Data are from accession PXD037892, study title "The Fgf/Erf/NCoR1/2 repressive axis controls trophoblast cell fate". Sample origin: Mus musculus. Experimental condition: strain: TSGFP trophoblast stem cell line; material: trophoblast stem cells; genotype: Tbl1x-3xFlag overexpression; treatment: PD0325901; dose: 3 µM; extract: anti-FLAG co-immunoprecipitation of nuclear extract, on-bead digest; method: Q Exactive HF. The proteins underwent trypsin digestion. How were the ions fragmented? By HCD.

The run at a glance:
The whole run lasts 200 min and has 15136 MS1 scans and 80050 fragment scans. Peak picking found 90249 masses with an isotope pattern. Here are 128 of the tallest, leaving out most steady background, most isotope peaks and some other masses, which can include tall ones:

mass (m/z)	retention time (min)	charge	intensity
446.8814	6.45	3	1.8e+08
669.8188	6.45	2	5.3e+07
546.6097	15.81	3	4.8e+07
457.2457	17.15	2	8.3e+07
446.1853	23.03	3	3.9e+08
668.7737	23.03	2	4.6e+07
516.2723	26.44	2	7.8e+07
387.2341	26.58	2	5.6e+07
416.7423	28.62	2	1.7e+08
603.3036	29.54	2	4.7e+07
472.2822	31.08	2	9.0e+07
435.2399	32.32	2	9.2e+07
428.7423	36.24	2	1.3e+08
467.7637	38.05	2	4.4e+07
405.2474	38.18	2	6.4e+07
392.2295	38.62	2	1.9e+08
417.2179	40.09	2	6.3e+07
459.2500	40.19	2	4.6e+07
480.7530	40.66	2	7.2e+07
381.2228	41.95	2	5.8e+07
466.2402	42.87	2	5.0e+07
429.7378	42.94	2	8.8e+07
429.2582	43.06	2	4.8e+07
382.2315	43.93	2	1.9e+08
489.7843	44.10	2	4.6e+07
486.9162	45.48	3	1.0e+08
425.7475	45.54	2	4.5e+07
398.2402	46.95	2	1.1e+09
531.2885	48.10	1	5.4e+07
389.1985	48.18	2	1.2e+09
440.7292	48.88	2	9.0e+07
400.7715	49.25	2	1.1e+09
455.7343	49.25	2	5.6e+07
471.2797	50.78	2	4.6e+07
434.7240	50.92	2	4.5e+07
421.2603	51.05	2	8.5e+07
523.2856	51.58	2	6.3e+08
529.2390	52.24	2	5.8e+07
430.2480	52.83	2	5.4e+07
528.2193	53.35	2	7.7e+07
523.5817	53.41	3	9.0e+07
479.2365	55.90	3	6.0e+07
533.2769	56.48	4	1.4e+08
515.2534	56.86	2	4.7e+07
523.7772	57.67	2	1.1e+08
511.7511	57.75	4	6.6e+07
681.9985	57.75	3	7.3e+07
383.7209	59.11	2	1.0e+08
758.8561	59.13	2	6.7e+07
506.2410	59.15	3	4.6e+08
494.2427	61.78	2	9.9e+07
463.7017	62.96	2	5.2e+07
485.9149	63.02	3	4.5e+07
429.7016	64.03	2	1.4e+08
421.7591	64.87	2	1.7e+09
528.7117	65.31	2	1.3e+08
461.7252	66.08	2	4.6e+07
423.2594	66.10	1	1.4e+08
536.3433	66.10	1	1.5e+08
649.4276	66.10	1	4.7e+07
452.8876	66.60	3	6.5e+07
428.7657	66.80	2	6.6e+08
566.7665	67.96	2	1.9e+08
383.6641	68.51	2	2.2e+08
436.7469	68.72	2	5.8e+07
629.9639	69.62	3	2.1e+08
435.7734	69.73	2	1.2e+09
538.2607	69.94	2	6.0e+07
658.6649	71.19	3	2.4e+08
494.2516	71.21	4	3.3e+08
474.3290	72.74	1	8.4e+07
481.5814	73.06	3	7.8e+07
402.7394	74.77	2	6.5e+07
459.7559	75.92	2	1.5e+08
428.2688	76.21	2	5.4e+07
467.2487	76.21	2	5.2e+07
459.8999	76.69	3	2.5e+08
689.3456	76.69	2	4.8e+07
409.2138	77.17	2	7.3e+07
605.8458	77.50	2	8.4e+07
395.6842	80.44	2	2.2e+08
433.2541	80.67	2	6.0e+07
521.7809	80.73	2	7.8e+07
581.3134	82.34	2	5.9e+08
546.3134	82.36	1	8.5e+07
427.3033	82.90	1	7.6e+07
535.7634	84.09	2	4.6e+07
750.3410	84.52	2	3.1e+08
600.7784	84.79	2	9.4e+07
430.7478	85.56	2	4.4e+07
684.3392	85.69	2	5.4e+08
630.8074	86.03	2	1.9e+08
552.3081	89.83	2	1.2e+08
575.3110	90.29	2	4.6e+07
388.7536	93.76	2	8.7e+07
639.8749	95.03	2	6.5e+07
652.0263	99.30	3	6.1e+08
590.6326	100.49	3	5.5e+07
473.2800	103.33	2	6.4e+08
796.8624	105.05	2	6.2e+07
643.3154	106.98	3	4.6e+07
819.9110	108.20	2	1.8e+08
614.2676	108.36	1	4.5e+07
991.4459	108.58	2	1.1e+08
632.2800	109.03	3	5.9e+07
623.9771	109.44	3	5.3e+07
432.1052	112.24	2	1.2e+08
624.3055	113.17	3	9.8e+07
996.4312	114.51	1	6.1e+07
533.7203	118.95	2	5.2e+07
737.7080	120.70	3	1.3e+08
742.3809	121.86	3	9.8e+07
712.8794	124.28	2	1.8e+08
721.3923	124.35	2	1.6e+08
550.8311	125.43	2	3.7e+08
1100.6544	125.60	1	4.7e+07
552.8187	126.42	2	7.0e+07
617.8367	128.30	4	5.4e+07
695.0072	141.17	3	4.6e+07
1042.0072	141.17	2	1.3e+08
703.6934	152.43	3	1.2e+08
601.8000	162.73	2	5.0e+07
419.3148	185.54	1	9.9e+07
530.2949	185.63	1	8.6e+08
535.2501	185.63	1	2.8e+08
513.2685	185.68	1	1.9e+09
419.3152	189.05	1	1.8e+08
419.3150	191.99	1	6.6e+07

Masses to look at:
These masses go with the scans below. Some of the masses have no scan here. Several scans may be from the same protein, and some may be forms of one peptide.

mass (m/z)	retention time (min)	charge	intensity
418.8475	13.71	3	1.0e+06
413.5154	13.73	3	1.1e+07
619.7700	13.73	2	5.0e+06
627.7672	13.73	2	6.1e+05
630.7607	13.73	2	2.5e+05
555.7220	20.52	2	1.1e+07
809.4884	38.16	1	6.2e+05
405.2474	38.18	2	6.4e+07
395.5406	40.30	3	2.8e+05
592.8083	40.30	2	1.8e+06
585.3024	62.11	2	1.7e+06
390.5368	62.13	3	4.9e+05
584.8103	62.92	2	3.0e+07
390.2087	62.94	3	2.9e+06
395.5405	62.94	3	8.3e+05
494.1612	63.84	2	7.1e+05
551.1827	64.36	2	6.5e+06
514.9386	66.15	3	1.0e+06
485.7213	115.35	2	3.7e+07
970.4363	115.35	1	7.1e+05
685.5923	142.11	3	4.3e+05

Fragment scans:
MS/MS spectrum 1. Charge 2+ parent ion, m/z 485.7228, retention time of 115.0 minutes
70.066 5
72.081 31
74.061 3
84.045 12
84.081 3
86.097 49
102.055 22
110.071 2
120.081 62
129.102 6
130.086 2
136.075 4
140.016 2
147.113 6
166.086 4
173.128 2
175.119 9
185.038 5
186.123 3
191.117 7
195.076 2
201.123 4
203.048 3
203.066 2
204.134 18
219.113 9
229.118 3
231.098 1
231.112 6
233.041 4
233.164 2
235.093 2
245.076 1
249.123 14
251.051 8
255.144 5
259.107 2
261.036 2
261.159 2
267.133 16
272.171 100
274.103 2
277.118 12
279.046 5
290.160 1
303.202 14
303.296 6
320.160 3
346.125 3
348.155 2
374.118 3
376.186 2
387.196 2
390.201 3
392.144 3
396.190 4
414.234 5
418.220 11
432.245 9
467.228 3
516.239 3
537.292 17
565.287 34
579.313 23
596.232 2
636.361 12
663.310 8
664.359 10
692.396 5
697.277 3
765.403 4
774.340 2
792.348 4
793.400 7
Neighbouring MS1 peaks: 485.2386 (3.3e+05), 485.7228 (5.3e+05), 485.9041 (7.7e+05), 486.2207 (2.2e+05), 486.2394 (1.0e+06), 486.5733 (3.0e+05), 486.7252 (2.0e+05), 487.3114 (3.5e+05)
Possible peptides: {"EC[+45.9877]IFEVGK": "99%"}
Identified fragments: immonium V (72.081), immonium E-H2O (84.045), immonium K-NH3 (84.081), immonium L/I (86.097), a_1 (102.055), immonium F (120.081), y_1-H2O (129.102), y_1-NH3 (130.086), y_1 (147.113), y_2-H2O (186.123), y_2 (204.134), a_2 (251.051), b_2-H2O (261.036), b_2 (279.046), y_5²⁺ (290.160), y_3 (303.202), b_3-H2O (374.118), internal-FEV (376.186), internal-IFE (390.201), y_4-H2O (414.234), y_4 (432.245), y_5 (579.313), y_6 (692.396)
Likely interfering peptide: RGFGFVEFEDPR/3 at m/z 485.90, with y_1 (175.119), y_2 (272.171), y_3 (387.196), b_4 (418.220), y_4 (516.239), b_5 (565.287), y_5 (663.310), b_6 (664.359), y_6 (792.348), b_7 (793.400)

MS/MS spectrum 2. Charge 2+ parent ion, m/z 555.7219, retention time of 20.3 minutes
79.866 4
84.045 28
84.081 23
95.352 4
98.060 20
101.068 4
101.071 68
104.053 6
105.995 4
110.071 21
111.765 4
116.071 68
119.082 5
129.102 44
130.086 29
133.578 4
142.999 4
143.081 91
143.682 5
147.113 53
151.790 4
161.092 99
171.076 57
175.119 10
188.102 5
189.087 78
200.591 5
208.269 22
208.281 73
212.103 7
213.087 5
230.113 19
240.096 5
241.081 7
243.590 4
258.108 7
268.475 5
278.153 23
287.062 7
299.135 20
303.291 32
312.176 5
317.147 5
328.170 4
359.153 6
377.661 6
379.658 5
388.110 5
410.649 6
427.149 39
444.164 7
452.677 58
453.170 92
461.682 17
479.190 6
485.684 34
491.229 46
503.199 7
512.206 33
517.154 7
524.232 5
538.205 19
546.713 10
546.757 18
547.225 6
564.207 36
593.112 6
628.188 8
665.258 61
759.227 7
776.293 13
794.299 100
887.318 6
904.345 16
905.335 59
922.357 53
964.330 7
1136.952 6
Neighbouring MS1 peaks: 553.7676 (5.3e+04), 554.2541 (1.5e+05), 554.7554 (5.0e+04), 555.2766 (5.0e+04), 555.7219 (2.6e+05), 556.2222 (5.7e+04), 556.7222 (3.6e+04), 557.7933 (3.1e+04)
Possible peptides: {"STQETHC[+45.9877]MK": "99%"}
Identified fragments: immonium E-H2O (84.045), immonium K-NH3 (84.081), immonium Q (101.071), immonium M (104.053), immonium H (110.071), y_1-H2O (129.102), y_1-NH3 (130.086), y_1 (147.113), a_2 (161.092), b_2-H2O (171.076), b_2 (189.087), internal-TQ-H2O (212.103), internal-TQ (230.113), internal-QE-H2O (240.096), internal-QE (258.108), y_2 (278.153), internal-HC[+45.9877] (287.062), b_3-H2O (299.135), b_3 (317.147), internal-TQE (359.153), internal-THC[+45.9877] (388.110), y_3 (427.149), y_7-H2O²⁺ (452.677), y_7-NH3²⁺ (453.170), y_7²⁺ (461.682), y_8-H2O²⁺ (503.199), y_8²⁺ (512.206), internal-ETHC[+45.9877] (517.154), precursor-H2O²⁺ (546.713), y_4 (564.207), y_5 (665.258), y_6-H2O (776.293), y_6 (794.299), y_7-H2O (904.345), y_7-NH3 (905.335), y_7 (922.357), b_8 (964.330)

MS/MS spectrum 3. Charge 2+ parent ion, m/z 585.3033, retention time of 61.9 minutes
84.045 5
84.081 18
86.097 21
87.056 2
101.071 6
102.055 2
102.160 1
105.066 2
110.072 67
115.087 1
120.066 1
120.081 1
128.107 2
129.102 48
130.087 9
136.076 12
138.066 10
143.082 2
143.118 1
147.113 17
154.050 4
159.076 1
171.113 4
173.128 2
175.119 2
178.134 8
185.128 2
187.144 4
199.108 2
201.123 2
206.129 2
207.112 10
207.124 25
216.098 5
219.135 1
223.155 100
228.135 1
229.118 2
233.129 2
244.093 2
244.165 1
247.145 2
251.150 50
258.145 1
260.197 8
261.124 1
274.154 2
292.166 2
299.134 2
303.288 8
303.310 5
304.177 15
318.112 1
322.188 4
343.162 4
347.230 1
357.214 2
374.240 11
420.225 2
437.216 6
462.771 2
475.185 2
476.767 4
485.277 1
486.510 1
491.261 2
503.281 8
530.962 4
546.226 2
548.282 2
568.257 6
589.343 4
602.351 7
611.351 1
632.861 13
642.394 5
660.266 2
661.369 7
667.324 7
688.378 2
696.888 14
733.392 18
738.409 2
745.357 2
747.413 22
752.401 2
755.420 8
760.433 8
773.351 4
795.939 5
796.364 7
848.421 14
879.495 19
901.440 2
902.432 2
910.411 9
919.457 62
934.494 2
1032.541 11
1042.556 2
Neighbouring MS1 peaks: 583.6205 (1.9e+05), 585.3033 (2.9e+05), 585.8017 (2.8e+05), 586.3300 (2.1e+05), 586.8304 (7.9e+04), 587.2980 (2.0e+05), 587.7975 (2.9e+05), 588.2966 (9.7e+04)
Possible peptides: {"HIAN[+0.9840]MVENLK": "99%"}
Identified fragments: immonium E-H2O (84.045), immonium K-NH3 (84.081), immonium L/I (86.097), immonium N (87.056), immonium E (102.055), immonium H (110.072), y_1-H2O (129.102), y_1-NH3 (130.087), y_1 (147.113), internal-IA (185.128), internal-VE-CO (201.123), internal-EN-CO (216.098), a_2 (223.155), internal-NL (228.135), internal-VE (229.118), internal-EN (244.093), b_2 (251.150), y_2 (260.197), b_3-H2O (304.177), internal-AN[+0.9840]M (318.112), b_3 (322.188), internal-VEN (343.162), y_3-NH3 (357.214), y_3 (374.240), b_4 (437.216), internal-N[+0.9840]MVE (475.185), y_4-H2O (485.277), y_4 (503.281), b_5 (568.257), y_5 (602.351), b_6 (667.324), y_6 (733.392), b_7 (796.364), y_7 (848.421), y_8-H2O (901.440), y_8-NH3 (902.432), b_8 (910.411), y_8 (919.457), y_9 (1032.541)

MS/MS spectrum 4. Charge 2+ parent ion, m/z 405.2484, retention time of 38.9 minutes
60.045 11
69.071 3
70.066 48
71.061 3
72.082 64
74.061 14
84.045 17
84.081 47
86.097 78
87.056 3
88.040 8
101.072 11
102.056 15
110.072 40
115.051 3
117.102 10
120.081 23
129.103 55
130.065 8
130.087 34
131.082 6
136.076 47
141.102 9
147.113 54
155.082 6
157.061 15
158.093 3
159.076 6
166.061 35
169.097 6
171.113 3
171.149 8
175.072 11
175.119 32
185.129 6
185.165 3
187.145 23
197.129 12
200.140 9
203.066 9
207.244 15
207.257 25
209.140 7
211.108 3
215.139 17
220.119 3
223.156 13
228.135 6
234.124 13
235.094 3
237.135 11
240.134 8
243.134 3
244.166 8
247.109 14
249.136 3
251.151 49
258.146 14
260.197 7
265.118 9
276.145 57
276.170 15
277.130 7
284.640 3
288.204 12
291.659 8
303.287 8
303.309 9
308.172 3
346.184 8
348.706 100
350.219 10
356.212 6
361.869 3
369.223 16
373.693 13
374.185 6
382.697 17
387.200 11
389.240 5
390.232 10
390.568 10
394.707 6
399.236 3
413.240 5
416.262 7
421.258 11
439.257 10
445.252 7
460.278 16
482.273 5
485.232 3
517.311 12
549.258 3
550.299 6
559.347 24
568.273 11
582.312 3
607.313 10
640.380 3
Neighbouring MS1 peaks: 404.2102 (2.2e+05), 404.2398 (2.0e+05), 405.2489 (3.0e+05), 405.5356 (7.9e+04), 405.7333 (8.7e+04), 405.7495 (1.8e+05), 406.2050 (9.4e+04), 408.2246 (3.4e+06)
Possible peptides: {"IHVALEK": "98%"}
Identified fragments: immonium V (72.082), immonium E-H2O (84.045), immonium K-NH3 (84.081), immonium L/I (86.097), immonium E (102.056), immonium H (110.072), y_1-H2O (129.103), y_1-NH3 (130.087), y_1 (147.113), a_2 (223.156), b_2 (251.151), y_2-H2O (258.146), internal-HVA (308.172), y_6²⁺ (348.706), b_3 (350.219), y_3 (389.240), internal-VALE (413.240), b_4 (421.258), y_4 (460.278), y_5 (559.347)

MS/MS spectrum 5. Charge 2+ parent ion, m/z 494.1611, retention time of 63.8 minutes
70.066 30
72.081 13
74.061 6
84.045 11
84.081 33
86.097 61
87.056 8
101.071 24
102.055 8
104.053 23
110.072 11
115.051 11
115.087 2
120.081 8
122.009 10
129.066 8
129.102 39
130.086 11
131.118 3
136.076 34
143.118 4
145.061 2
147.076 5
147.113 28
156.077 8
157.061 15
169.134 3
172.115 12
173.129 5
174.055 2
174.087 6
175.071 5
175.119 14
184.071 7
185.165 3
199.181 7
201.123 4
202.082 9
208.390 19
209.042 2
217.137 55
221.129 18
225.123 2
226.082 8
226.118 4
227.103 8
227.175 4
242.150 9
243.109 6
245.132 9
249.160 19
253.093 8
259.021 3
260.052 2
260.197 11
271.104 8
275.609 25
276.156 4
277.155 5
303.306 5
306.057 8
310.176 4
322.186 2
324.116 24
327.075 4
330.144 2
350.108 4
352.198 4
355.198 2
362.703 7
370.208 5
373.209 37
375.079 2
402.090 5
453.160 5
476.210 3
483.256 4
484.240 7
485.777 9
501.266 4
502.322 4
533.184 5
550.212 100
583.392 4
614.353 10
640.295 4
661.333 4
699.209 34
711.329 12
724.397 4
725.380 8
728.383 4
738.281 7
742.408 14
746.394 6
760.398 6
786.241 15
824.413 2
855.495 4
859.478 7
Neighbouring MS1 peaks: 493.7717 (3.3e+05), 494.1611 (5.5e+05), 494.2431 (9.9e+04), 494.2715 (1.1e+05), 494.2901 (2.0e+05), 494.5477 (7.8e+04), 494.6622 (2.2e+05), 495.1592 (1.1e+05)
Possible peptides: {"GGSSC[+45.9877]PEC[+45.9877]R": "99%"}
Identified fragments: immonium P (70.066), immonium E-H2O (84.045), a_2 (87.056), immonium E (102.055), b_2 (115.051), a_3 (174.087), y_1 (175.119), b_3-H2O (184.071), b_3 (202.082), b_4-H2O (271.104), y_4²⁺ (275.609), y_2 (324.116), y_5²⁺ (350.108), y_3 (453.160), y_4-NH3 (533.184), y_4 (550.212), y_5 (699.209), y_6 (786.241)

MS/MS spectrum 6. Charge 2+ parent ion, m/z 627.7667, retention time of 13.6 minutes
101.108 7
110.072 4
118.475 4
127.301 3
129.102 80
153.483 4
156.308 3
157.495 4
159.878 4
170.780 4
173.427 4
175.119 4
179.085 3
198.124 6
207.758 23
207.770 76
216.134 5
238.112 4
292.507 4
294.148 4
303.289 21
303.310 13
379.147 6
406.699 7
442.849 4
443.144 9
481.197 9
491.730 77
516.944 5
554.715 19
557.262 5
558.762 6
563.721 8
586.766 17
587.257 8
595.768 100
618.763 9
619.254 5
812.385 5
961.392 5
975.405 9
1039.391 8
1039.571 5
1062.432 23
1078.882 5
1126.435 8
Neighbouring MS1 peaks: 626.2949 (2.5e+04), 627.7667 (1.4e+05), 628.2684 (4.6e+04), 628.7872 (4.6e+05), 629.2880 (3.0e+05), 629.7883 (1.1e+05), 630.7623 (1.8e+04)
Possible peptides: {"KSTQETHC[+45.9877]M[+15.9949]K": "99%"}
Identified fragments: a_1 (101.108), immonium H (110.072), y_1-H2O (129.102), b_2-H2O (198.124), b_2 (216.134), y_2 (294.148), y_3-CH4SO (379.147), b_7²⁺ (406.699), y_3 (443.144), b_8²⁺ (481.197), b_9²⁺ (554.715), b_5-NH3 (557.262), y_9²⁺ (563.721), precursor-CH4SO²⁺ (595.768), precursor-H2O²⁺ (618.763), precursor-NH3²⁺ (619.254), b_7 (812.385), b_8 (961.392), y_8-CH4SO (975.405), y_8 (1039.391), y_9-CH4SO (1062.432), y_9 (1126.435)

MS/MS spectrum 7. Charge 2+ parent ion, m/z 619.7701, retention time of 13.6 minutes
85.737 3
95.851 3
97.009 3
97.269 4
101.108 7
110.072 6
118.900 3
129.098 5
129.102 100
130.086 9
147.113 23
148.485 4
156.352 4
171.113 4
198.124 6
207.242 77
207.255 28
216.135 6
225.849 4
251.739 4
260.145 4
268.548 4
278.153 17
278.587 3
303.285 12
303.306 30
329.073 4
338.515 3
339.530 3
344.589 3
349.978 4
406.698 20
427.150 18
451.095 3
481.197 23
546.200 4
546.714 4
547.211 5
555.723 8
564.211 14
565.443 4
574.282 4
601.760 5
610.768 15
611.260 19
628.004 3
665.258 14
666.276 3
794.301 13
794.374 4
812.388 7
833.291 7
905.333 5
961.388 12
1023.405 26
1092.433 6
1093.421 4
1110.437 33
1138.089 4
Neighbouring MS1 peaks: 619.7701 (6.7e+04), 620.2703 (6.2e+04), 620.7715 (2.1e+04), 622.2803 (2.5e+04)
Compared with scan 6, the neutral mass is about 15.99 Da lighter. Recurring here: that scan's b_2, b_7, b_7²⁺, b_8 and b_8²⁺. Shifted by that mass, divided by the ion's charge: that scan's b_9²⁺ to 546.714, y_2 to 278.153, y_3 to 427.150, y_8 to 1023.405, y_9 to 1110.437.
Possible peptides: {"KSTQETHC[+45.9877]MK": "99%"}
Identified fragments: a_1 (101.108), immonium H (110.072), y_1-H2O (129.102), y_1-NH3 (130.086), y_1 (147.113), b_2-H2O (198.124), b_2 (216.135), y_2-H2O (260.145), y_2 (278.153), b_7²⁺ (406.698), y_3 (427.150), b_8²⁺ (481.197), y_4-H2O (546.200), b_9²⁺ (546.714), y_9-NH3²⁺ (547.211), y_9²⁺ (555.723), y_4 (564.211), b_5 (574.282), precursor-H2O²⁺ (610.768), precursor-NH3²⁺ (611.260), y_5 (665.258), y_6 (794.301), b_7-H2O (794.374), b_7 (812.388), y_7-NH3 (905.333), b_8 (961.388), y_8 (1023.405), b_9 (1092.433), y_9-NH3 (1093.421), y_9 (1110.437)

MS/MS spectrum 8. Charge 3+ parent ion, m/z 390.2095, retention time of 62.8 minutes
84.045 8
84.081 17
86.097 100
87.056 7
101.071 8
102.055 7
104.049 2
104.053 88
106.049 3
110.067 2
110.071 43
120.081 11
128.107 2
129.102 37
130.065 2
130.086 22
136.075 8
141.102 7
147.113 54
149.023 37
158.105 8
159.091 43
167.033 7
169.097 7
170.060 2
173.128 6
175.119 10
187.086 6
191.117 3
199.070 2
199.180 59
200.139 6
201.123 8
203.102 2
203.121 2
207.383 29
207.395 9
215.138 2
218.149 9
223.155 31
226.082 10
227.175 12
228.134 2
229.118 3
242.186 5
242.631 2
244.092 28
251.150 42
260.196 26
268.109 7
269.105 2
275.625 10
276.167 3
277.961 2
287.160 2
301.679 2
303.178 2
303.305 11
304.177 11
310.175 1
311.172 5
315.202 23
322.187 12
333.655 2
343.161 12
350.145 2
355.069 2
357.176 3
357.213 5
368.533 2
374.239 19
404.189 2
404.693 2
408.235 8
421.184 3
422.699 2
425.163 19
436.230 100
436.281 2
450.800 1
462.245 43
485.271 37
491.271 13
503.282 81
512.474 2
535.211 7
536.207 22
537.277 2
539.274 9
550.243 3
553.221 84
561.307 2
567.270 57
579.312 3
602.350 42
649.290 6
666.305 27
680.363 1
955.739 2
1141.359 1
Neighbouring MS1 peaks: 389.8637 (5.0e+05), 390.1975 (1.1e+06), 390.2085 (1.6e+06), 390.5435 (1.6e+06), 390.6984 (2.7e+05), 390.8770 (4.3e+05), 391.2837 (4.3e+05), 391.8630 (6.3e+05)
Compared with scan 3, the neutral mass is about 0.99 Da lighter. Shared peaks include scan 3's b_2, b_3, y_1, y_2, y_3, y_4 and y_5. Moved by the same mass: that scan's b_4 to 436.230, b_5 to 567.270.
Possible peptides: {"HIANMVENLK": "99%"}
Identified fragments: immonium E-H2O (84.045), immonium K-NH3 (84.081), immonium L/I (86.097), immonium N (87.056), immonium E (102.055), immonium M (104.053), immonium H (110.071), y_1-H2O (129.102), y_1-NH3 (130.086), y_1 (147.113), internal-NL-CO (200.139), internal-VE-CO (201.123), a_2 (223.155), internal-EN-H2O (226.082), internal-NL (228.134), internal-VE (229.118), y_2-H2O (242.186), internal-EN (244.092), b_2 (251.150), y_2 (260.196), b_5-NH3²⁺ (275.625), y_5²⁺ (301.679), b_3-H2O (304.177), b_3 (322.187), internal-VEN (343.161), internal-ENL (357.176), y_3-NH3 (357.213), y_3 (374.239), a_4 (408.235), b_4 (436.230), y_4-H2O (485.271), y_4 (503.282), a_5 (539.274), b_5-NH3 (550.243), b_5 (567.270), y_5 (602.350)

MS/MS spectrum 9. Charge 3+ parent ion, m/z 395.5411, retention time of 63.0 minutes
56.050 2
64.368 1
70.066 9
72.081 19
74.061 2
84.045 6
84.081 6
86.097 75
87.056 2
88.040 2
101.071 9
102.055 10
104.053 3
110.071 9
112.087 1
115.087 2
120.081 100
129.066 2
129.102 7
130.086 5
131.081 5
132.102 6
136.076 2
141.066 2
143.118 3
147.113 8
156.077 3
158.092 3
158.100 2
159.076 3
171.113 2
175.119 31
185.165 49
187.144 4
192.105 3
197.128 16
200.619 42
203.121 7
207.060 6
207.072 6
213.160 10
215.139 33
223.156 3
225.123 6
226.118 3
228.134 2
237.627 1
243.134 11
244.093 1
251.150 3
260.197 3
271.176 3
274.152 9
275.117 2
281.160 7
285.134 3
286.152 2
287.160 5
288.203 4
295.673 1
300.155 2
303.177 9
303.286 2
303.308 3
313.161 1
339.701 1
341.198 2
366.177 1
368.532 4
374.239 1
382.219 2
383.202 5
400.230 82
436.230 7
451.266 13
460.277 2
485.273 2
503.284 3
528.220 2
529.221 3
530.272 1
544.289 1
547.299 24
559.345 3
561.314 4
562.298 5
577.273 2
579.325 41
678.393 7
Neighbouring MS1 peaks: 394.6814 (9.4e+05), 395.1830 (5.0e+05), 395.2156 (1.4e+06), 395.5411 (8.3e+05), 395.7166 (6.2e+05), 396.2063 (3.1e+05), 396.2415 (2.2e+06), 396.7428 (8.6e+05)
Compared with scan 8, this peptide measures about 15.99 Da heavier. The peaks in common include scan 8's b_2, b_4, y_1, y_2, y_3 and y_4.
Possible peptides: {"HIANM[+15.9949]VENLK": "98%"}
Identified fragments: immonium V (72.081), y_1²⁺ (74.061), immonium E-H2O (84.045), immonium K-NH3 (84.081), immonium L/I (86.097), immonium N (87.056), immonium E (102.055), immonium M (104.053), immonium H (110.071), y_1-H2O (129.102), y_1-NH3 (130.086), y_1 (147.113), a_2 (223.156), b_2 (251.150), y_2 (260.197), y_3 (374.239), b_4 (436.230), y_4-H2O (485.273), y_4 (503.284)

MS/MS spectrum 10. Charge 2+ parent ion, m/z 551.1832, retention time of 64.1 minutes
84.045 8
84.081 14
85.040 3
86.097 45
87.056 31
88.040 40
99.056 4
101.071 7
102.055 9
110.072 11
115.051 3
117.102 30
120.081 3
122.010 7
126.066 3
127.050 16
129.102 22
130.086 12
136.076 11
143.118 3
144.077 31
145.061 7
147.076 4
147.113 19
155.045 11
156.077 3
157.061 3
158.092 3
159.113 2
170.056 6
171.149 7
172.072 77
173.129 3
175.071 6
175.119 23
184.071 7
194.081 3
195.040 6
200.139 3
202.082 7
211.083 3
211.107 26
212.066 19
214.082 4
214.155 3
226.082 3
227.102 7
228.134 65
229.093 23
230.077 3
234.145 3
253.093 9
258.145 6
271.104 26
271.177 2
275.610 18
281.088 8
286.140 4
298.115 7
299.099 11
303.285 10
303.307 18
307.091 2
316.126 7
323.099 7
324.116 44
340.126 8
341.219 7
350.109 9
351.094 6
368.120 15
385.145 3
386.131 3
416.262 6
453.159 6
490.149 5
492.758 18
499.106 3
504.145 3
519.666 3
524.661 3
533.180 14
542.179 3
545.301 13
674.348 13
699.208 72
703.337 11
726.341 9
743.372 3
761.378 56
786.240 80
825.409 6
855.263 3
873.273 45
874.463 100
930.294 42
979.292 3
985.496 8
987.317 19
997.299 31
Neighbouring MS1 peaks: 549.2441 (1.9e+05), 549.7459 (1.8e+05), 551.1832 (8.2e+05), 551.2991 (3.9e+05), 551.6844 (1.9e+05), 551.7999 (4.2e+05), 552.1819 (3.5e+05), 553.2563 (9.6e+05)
Against scan 5, the neutral mass is about 114.04 Da heavier. The peaks in common include that scan's y_1, y_2, y_3, y_5, y_5²⁺ and y_6. Moved by the same mass: that scan's b_2 to 229.093 (b_3 here), b_3 to 316.126 (b_4 here).
Possible peptides: {"NGGSSC[+45.9877]PEC[+45.9877]R": "99%"}
Identified fragments: immonium E-H2O (84.045), a_1 (87.056), immonium E (102.055), a_2 (144.077), b_2-NH3 (155.045), y_1-NH3 (158.092), b_2 (172.072), y_1 (175.119), internal-GGS-H2O (184.071), internal-GGS (202.082), b_3-H2O (211.083), b_3-NH3 (212.066), b_3 (229.093), b_4-H2O (298.115), b_4-NH3 (299.099), y_2-NH3 (307.091), b_4 (316.126), y_2 (324.116), y_5²⁺ (350.109), b_5-H2O (385.145), b_5-NH3 (386.131), y_3 (453.159), y_4-NH3 (533.180), precursor-H2O²⁺ (542.179), y_5 (699.208), y_6 (786.240), y_7-H2O (855.263), y_7 (873.273), y_8 (930.294), y_9 (987.317)

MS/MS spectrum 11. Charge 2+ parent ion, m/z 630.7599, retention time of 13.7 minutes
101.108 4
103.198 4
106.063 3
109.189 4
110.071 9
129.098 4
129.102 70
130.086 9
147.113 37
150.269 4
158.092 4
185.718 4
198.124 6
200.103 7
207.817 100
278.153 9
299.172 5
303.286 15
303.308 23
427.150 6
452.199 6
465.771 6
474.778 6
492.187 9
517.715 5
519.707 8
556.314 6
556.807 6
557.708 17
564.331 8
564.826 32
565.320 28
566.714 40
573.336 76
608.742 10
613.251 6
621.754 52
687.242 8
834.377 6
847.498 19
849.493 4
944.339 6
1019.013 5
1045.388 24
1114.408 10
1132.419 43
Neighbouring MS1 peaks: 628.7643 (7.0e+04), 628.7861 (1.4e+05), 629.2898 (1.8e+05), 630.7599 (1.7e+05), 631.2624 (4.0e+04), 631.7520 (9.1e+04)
Relative to scan 7, this peptide measures about 21.98 Da heavier. Shared peaks include that scan's y_1, y_2 and y_3. Moved by the same mass, divided by the ion's charge: that scan's b_7 to 834.377, b_8²⁺ to 492.187, b_9 to 1114.408, b_9²⁺ to 557.708, y_8 to 1045.388.
Possible peptides: {"KSTQETHC[+45.9877]MK plus a sodium ion in place of a proton (+21.982 Da), site not determined": "90%"}
Identified fragments: a_1 (101.108), immonium H (110.071), y_1-H2O (129.102), y_1-NH3 (130.086), y_1 (147.113), b_2-H2O (198.124), y_2 (278.153), b_3-H2O (299.172), y_3 (427.150), b_8²⁺ (492.187), b_9²⁺ (557.708), y_9²⁺ (566.714), precursor-H2O²⁺ (621.754), b_7 (834.377), y_7 (944.339), y_8 (1045.388), b_9 (1114.408), y_9 (1132.419)

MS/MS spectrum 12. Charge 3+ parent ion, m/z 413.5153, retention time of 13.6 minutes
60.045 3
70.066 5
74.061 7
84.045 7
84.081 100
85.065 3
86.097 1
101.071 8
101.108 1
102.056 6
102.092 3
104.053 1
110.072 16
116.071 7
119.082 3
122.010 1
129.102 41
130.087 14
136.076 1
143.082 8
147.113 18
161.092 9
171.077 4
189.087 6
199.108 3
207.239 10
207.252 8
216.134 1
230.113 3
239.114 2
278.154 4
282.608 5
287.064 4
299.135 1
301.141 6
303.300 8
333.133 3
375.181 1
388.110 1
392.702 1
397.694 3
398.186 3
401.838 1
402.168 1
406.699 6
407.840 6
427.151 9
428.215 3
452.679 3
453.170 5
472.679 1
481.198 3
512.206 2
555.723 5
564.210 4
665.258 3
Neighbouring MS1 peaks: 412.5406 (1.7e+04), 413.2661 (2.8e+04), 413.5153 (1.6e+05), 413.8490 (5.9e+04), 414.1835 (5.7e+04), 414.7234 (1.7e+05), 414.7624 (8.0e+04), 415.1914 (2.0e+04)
Same neutral mass as scan 7, in a different charge state and at about the same time. The peaks in common include scan 7's b_7²⁺, b_8²⁺, y_1, y_2, y_3, y_4, y_5 and y_9²⁺.
Possible peptides: {"KSTQETHC[+45.9877]MK": "99%"}
Identified fragments: immonium S (60.045), y_1²⁺ (74.061), immonium E-H2O (84.045), immonium K-NH3 (84.081), immonium Q (101.071), a_1 (101.108), immonium E (102.056), immonium M (104.053), immonium H (110.072), y_1-H2O (129.102), y_1-NH3 (130.087), y_1 (147.113), b_2-NH3 (199.108), b_2 (216.134), y_2 (278.154), y_4²⁺ (282.608), y_5²⁺ (333.133), internal-THC[+45.9877] (388.110), b_7-H2O²⁺ (397.694), b_7-NH3²⁺ (398.186), b_7²⁺ (406.699), precursor-NH3³⁺ (407.840), y_3 (427.151), b_4-NH3 (428.215), y_7-H2O²⁺ (452.679), y_7-NH3²⁺ (453.170), b_8²⁺ (481.198), y_8²⁺ (512.206), y_9²⁺ (555.723), y_4 (564.210), y_5 (665.258)

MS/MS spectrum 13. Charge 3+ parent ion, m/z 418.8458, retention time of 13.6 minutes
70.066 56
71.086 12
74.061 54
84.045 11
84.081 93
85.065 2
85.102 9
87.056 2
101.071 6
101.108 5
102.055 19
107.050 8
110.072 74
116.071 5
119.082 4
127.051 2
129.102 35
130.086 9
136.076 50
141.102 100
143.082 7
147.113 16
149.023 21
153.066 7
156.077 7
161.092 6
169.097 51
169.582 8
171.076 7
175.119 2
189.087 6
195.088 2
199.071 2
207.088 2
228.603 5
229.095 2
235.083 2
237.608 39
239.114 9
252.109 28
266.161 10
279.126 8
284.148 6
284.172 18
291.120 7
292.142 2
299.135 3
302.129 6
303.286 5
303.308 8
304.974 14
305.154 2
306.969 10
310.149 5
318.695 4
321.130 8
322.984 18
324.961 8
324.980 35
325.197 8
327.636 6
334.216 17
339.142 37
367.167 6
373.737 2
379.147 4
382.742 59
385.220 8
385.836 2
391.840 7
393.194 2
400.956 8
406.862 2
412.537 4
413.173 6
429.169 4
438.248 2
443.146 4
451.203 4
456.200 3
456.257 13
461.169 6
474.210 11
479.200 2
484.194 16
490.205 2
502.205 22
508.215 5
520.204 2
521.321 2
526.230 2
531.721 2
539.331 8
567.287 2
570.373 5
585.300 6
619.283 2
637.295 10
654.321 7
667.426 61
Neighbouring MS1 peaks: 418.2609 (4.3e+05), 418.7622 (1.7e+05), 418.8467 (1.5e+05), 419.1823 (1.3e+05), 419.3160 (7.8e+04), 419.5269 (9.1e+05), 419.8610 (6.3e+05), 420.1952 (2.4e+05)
Relative to scan 12, this peptide measures about 15.99 Da heavier. Recurring here: that scan's y_1 and y_1²⁺. Moved by the same mass, divided by the ion's charge: that scan's y_3 to 443.146, y_8²⁺ to 520.204.
Possible peptides: {"KSTQETHC[+45.9877]M[+15.9949]K": "60%"}
Identified fragments: y_1²⁺ (74.061), immonium E-H2O (84.045), immonium K-NH3 (84.081), immonium Q (101.071), a_1 (101.108), immonium E (102.055), immonium H (110.072), y_1-H2O (129.102), y_1-NH3 (130.086), y_1 (147.113), y_3-CH4SO (379.147), precursor-NH3³⁺ (413.173), y_3 (443.146), y_7-NH3²⁺ (461.169), y_8²⁺ (520.204)

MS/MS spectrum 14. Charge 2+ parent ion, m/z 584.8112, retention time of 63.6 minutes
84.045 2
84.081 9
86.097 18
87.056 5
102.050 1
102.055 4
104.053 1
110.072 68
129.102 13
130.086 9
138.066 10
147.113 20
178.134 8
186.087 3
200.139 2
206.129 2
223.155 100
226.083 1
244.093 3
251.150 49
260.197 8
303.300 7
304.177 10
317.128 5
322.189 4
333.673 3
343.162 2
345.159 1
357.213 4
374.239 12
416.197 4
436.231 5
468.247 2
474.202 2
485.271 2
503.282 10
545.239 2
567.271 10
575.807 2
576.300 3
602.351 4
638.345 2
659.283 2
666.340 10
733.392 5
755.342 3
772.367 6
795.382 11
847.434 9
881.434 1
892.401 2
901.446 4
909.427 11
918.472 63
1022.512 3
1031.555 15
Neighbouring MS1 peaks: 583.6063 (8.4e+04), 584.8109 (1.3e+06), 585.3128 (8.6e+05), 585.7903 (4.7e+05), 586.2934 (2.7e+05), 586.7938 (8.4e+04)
The same neutral mass as scan 8, at another charge. Recurring here: scan 8's b_3, b_4, b_5, y_1, y_2, y_3, y_4 and y_5.
Possible peptides: {"HIANMVENLK": "99%"}
Identified fragments: immonium E-H2O (84.045), immonium K-NH3 (84.081), immonium L/I (86.097), immonium N (87.056), immonium E (102.055), immonium M (104.053), immonium H (110.072), y_1-H2O (129.102), y_1-NH3 (130.086), y_1 (147.113), internal-AN (186.087), a_2 (223.155), internal-EN-H2O (226.083), internal-EN (244.093), b_2 (251.150), y_2 (260.197), b_3-H2O (304.177), internal-ANM (317.128), b_3 (322.189), b_6²⁺ (333.673), internal-VEN (343.162), internal-NMV (345.159), y_3-NH3 (357.213), y_3 (374.239), internal-ANMV (416.197), b_4 (436.231), internal-NMVE (474.202), y_4-H2O (485.271), y_4 (503.282), b_5 (567.271), precursor-H2O²⁺ (575.807), precursor-NH3²⁺ (576.300), y_5 (602.351), a_6 (638.345), b_6 (666.340), y_6 (733.392), b_7 (795.382), y_7 (847.434), a_8 (881.434), b_8-NH3 (892.401), y_8-NH3 (901.446), b_8 (909.427), y_8 (918.472), b_9 (1022.512), y_9 (1031.555)

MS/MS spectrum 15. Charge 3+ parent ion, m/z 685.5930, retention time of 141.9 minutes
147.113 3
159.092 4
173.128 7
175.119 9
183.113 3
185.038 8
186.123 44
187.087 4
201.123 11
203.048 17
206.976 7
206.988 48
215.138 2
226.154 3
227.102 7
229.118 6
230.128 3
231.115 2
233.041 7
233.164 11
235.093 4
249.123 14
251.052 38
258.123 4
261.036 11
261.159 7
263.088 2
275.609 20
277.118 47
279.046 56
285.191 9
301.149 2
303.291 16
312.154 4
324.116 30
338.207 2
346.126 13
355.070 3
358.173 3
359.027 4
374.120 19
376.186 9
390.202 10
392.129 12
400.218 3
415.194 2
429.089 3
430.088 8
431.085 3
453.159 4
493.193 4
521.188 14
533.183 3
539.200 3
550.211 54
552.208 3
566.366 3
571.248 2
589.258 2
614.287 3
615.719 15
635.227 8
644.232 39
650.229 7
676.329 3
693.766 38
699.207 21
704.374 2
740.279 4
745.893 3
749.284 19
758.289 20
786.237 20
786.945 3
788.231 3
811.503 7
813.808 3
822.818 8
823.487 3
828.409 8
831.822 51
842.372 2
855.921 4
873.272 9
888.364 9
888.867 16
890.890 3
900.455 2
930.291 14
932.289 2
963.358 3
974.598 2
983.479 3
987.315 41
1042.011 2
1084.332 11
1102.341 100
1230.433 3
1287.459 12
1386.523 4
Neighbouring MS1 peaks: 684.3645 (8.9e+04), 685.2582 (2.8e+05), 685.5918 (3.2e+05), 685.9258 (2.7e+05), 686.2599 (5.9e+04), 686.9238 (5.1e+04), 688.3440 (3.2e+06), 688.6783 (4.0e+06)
Against scan 10, the neutral mass is about 953.41 Da heavier. Shared peaks include scan 10's y_1, y_2 and y_3.
Possible peptides: {"EC[+45.9877]IFEVGKNGGSSC[+47.9847]PEC[+45.9877]R": "85%"}
Identified fragments: y_1 (175.119), a_2 (251.052), b_2-H2O (261.036), y_4²⁺ (275.609), b_2 (279.046), internal-VGK (285.191), y_2 (324.116), internal-FEV-H2O (358.173), b_3-H2O (374.120), internal-FEV (376.186), internal-IFE (390.202), b_3 (392.129), y_3 (453.159), b_4-H2O (521.188), y_4-NH3 (533.183), b_4 (539.200), y_4 (550.211), b_5-H2O (650.229), y_6 (788.231), y_16²⁺ (888.867), y_8 (932.289)

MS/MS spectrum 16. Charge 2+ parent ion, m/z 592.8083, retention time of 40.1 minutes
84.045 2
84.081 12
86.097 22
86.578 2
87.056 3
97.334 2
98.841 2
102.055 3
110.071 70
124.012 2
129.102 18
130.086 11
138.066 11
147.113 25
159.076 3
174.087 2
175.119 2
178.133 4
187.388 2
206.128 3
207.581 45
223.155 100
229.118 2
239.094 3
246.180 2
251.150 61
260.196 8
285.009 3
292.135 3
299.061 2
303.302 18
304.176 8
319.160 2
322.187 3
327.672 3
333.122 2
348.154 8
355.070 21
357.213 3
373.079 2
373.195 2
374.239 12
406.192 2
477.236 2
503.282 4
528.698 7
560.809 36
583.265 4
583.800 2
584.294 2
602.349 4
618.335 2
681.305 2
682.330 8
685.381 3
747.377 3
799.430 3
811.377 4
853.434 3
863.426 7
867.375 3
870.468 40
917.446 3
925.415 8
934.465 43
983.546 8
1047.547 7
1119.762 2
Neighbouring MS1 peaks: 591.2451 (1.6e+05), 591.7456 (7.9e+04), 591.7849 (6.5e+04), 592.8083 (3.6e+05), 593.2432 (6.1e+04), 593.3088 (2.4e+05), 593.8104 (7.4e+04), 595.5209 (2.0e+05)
Same neutral mass as scan 9, in a different charge state, but 23 min earlier. Shared peaks include scan 9's b_2, y_1, y_2, y_3 and y_4.
Possible peptides: {"HIANM[+15.9949]VENLK": "99%"}
Identified fragments: immonium E-H2O (84.045), immonium K-NH3 (84.081), immonium L/I (86.097), immonium N (87.056), immonium E (102.055), immonium H (110.071), y_1-H2O (129.102), y_1-NH3 (130.086), y_1 (147.113), a_2 (223.155), internal-VE (229.118), b_2 (251.150), y_2 (260.196), b_5²⁺ (292.135), b_3-H2O (304.176), b_3 (322.187), internal-ANM[+15.9949] (333.122), y_3-NH3 (357.213), y_3 (374.239), b_7²⁺ (406.192), y_4 (503.282), precursor-CH4SO²⁺ (560.809), b_5 (583.265), precursor-H2O²⁺ (583.800), precursor-NH3²⁺ (584.294), y_5 (602.349), b_6-CH4SO (618.335), b_6 (682.330), b_7-CH4SO (747.377), y_7-CH4SO (799.430), b_7 (811.377), y_7 (863.426), y_8-CH4SO (870.468), y_8-NH3 (917.446), b_8 (925.415), y_8 (934.465), y_9-CH4SO (983.546), y_9 (1047.547)

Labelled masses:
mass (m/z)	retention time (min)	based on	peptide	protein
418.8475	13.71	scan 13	KSTQETHC[+45.9877]M[+15.9949]K (uncertain)	Trim21, if the peptide is right
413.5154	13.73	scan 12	KSTQETHC[+45.9877]MK	Trim21
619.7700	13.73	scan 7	KSTQETHC[+45.9877]MK	Trim21
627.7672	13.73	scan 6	KSTQETHC[+45.9877]M[+15.9949]K	Trim21
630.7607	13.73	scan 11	KSTQETHC[+45.9877]MK with a sodium ion in place of a proton (+21.982 Da); the site is not settled	Trim21
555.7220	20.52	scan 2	STQETHC[+45.9877]MK	Trim21
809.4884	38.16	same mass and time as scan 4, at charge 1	IHVALEK	a variant or close relative of Trim21
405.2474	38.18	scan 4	IHVALEK	a variant or close relative of Trim21
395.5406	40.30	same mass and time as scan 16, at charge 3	HIANM[+15.9949]VENLK	Trim21
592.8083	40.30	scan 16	HIANM[+15.9949]VENLK	Trim21
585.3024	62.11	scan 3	HIAN[+0.9840]MVENLK	Trim21
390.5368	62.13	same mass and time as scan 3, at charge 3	HIAN[+0.9840]MVENLK	Trim21
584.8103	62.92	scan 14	HIANMVENLK	Trim21
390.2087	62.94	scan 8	HIANMVENLK	Trim21
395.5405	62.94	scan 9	HIANM[+15.9949]VENLK	Trim21
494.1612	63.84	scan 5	GGSSC[+45.9877]PEC[+45.9877]R	Trim21
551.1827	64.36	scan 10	NGGSSC[+45.9877]PEC[+45.9877]R	Trim21
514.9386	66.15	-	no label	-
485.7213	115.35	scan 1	EC[+45.9877]IFEVGK	Trim21
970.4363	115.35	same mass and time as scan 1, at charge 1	EC[+45.9877]IFEVGK	Trim21
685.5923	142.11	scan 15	EC[+45.9877]IFEVGKNGGSSC[+47.9847]PEC[+45.9877]R	Trim21

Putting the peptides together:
- Scans 1, 2, 3, 4, 5, 6, 7, 8, 9, 10, 11, 12, 14, 15 and 16: 8 peptides of E3 ubiquitin-protein ligase TRIM21 (Trim21, Q62191) or of its close relatives. Scan 13 may belong here too.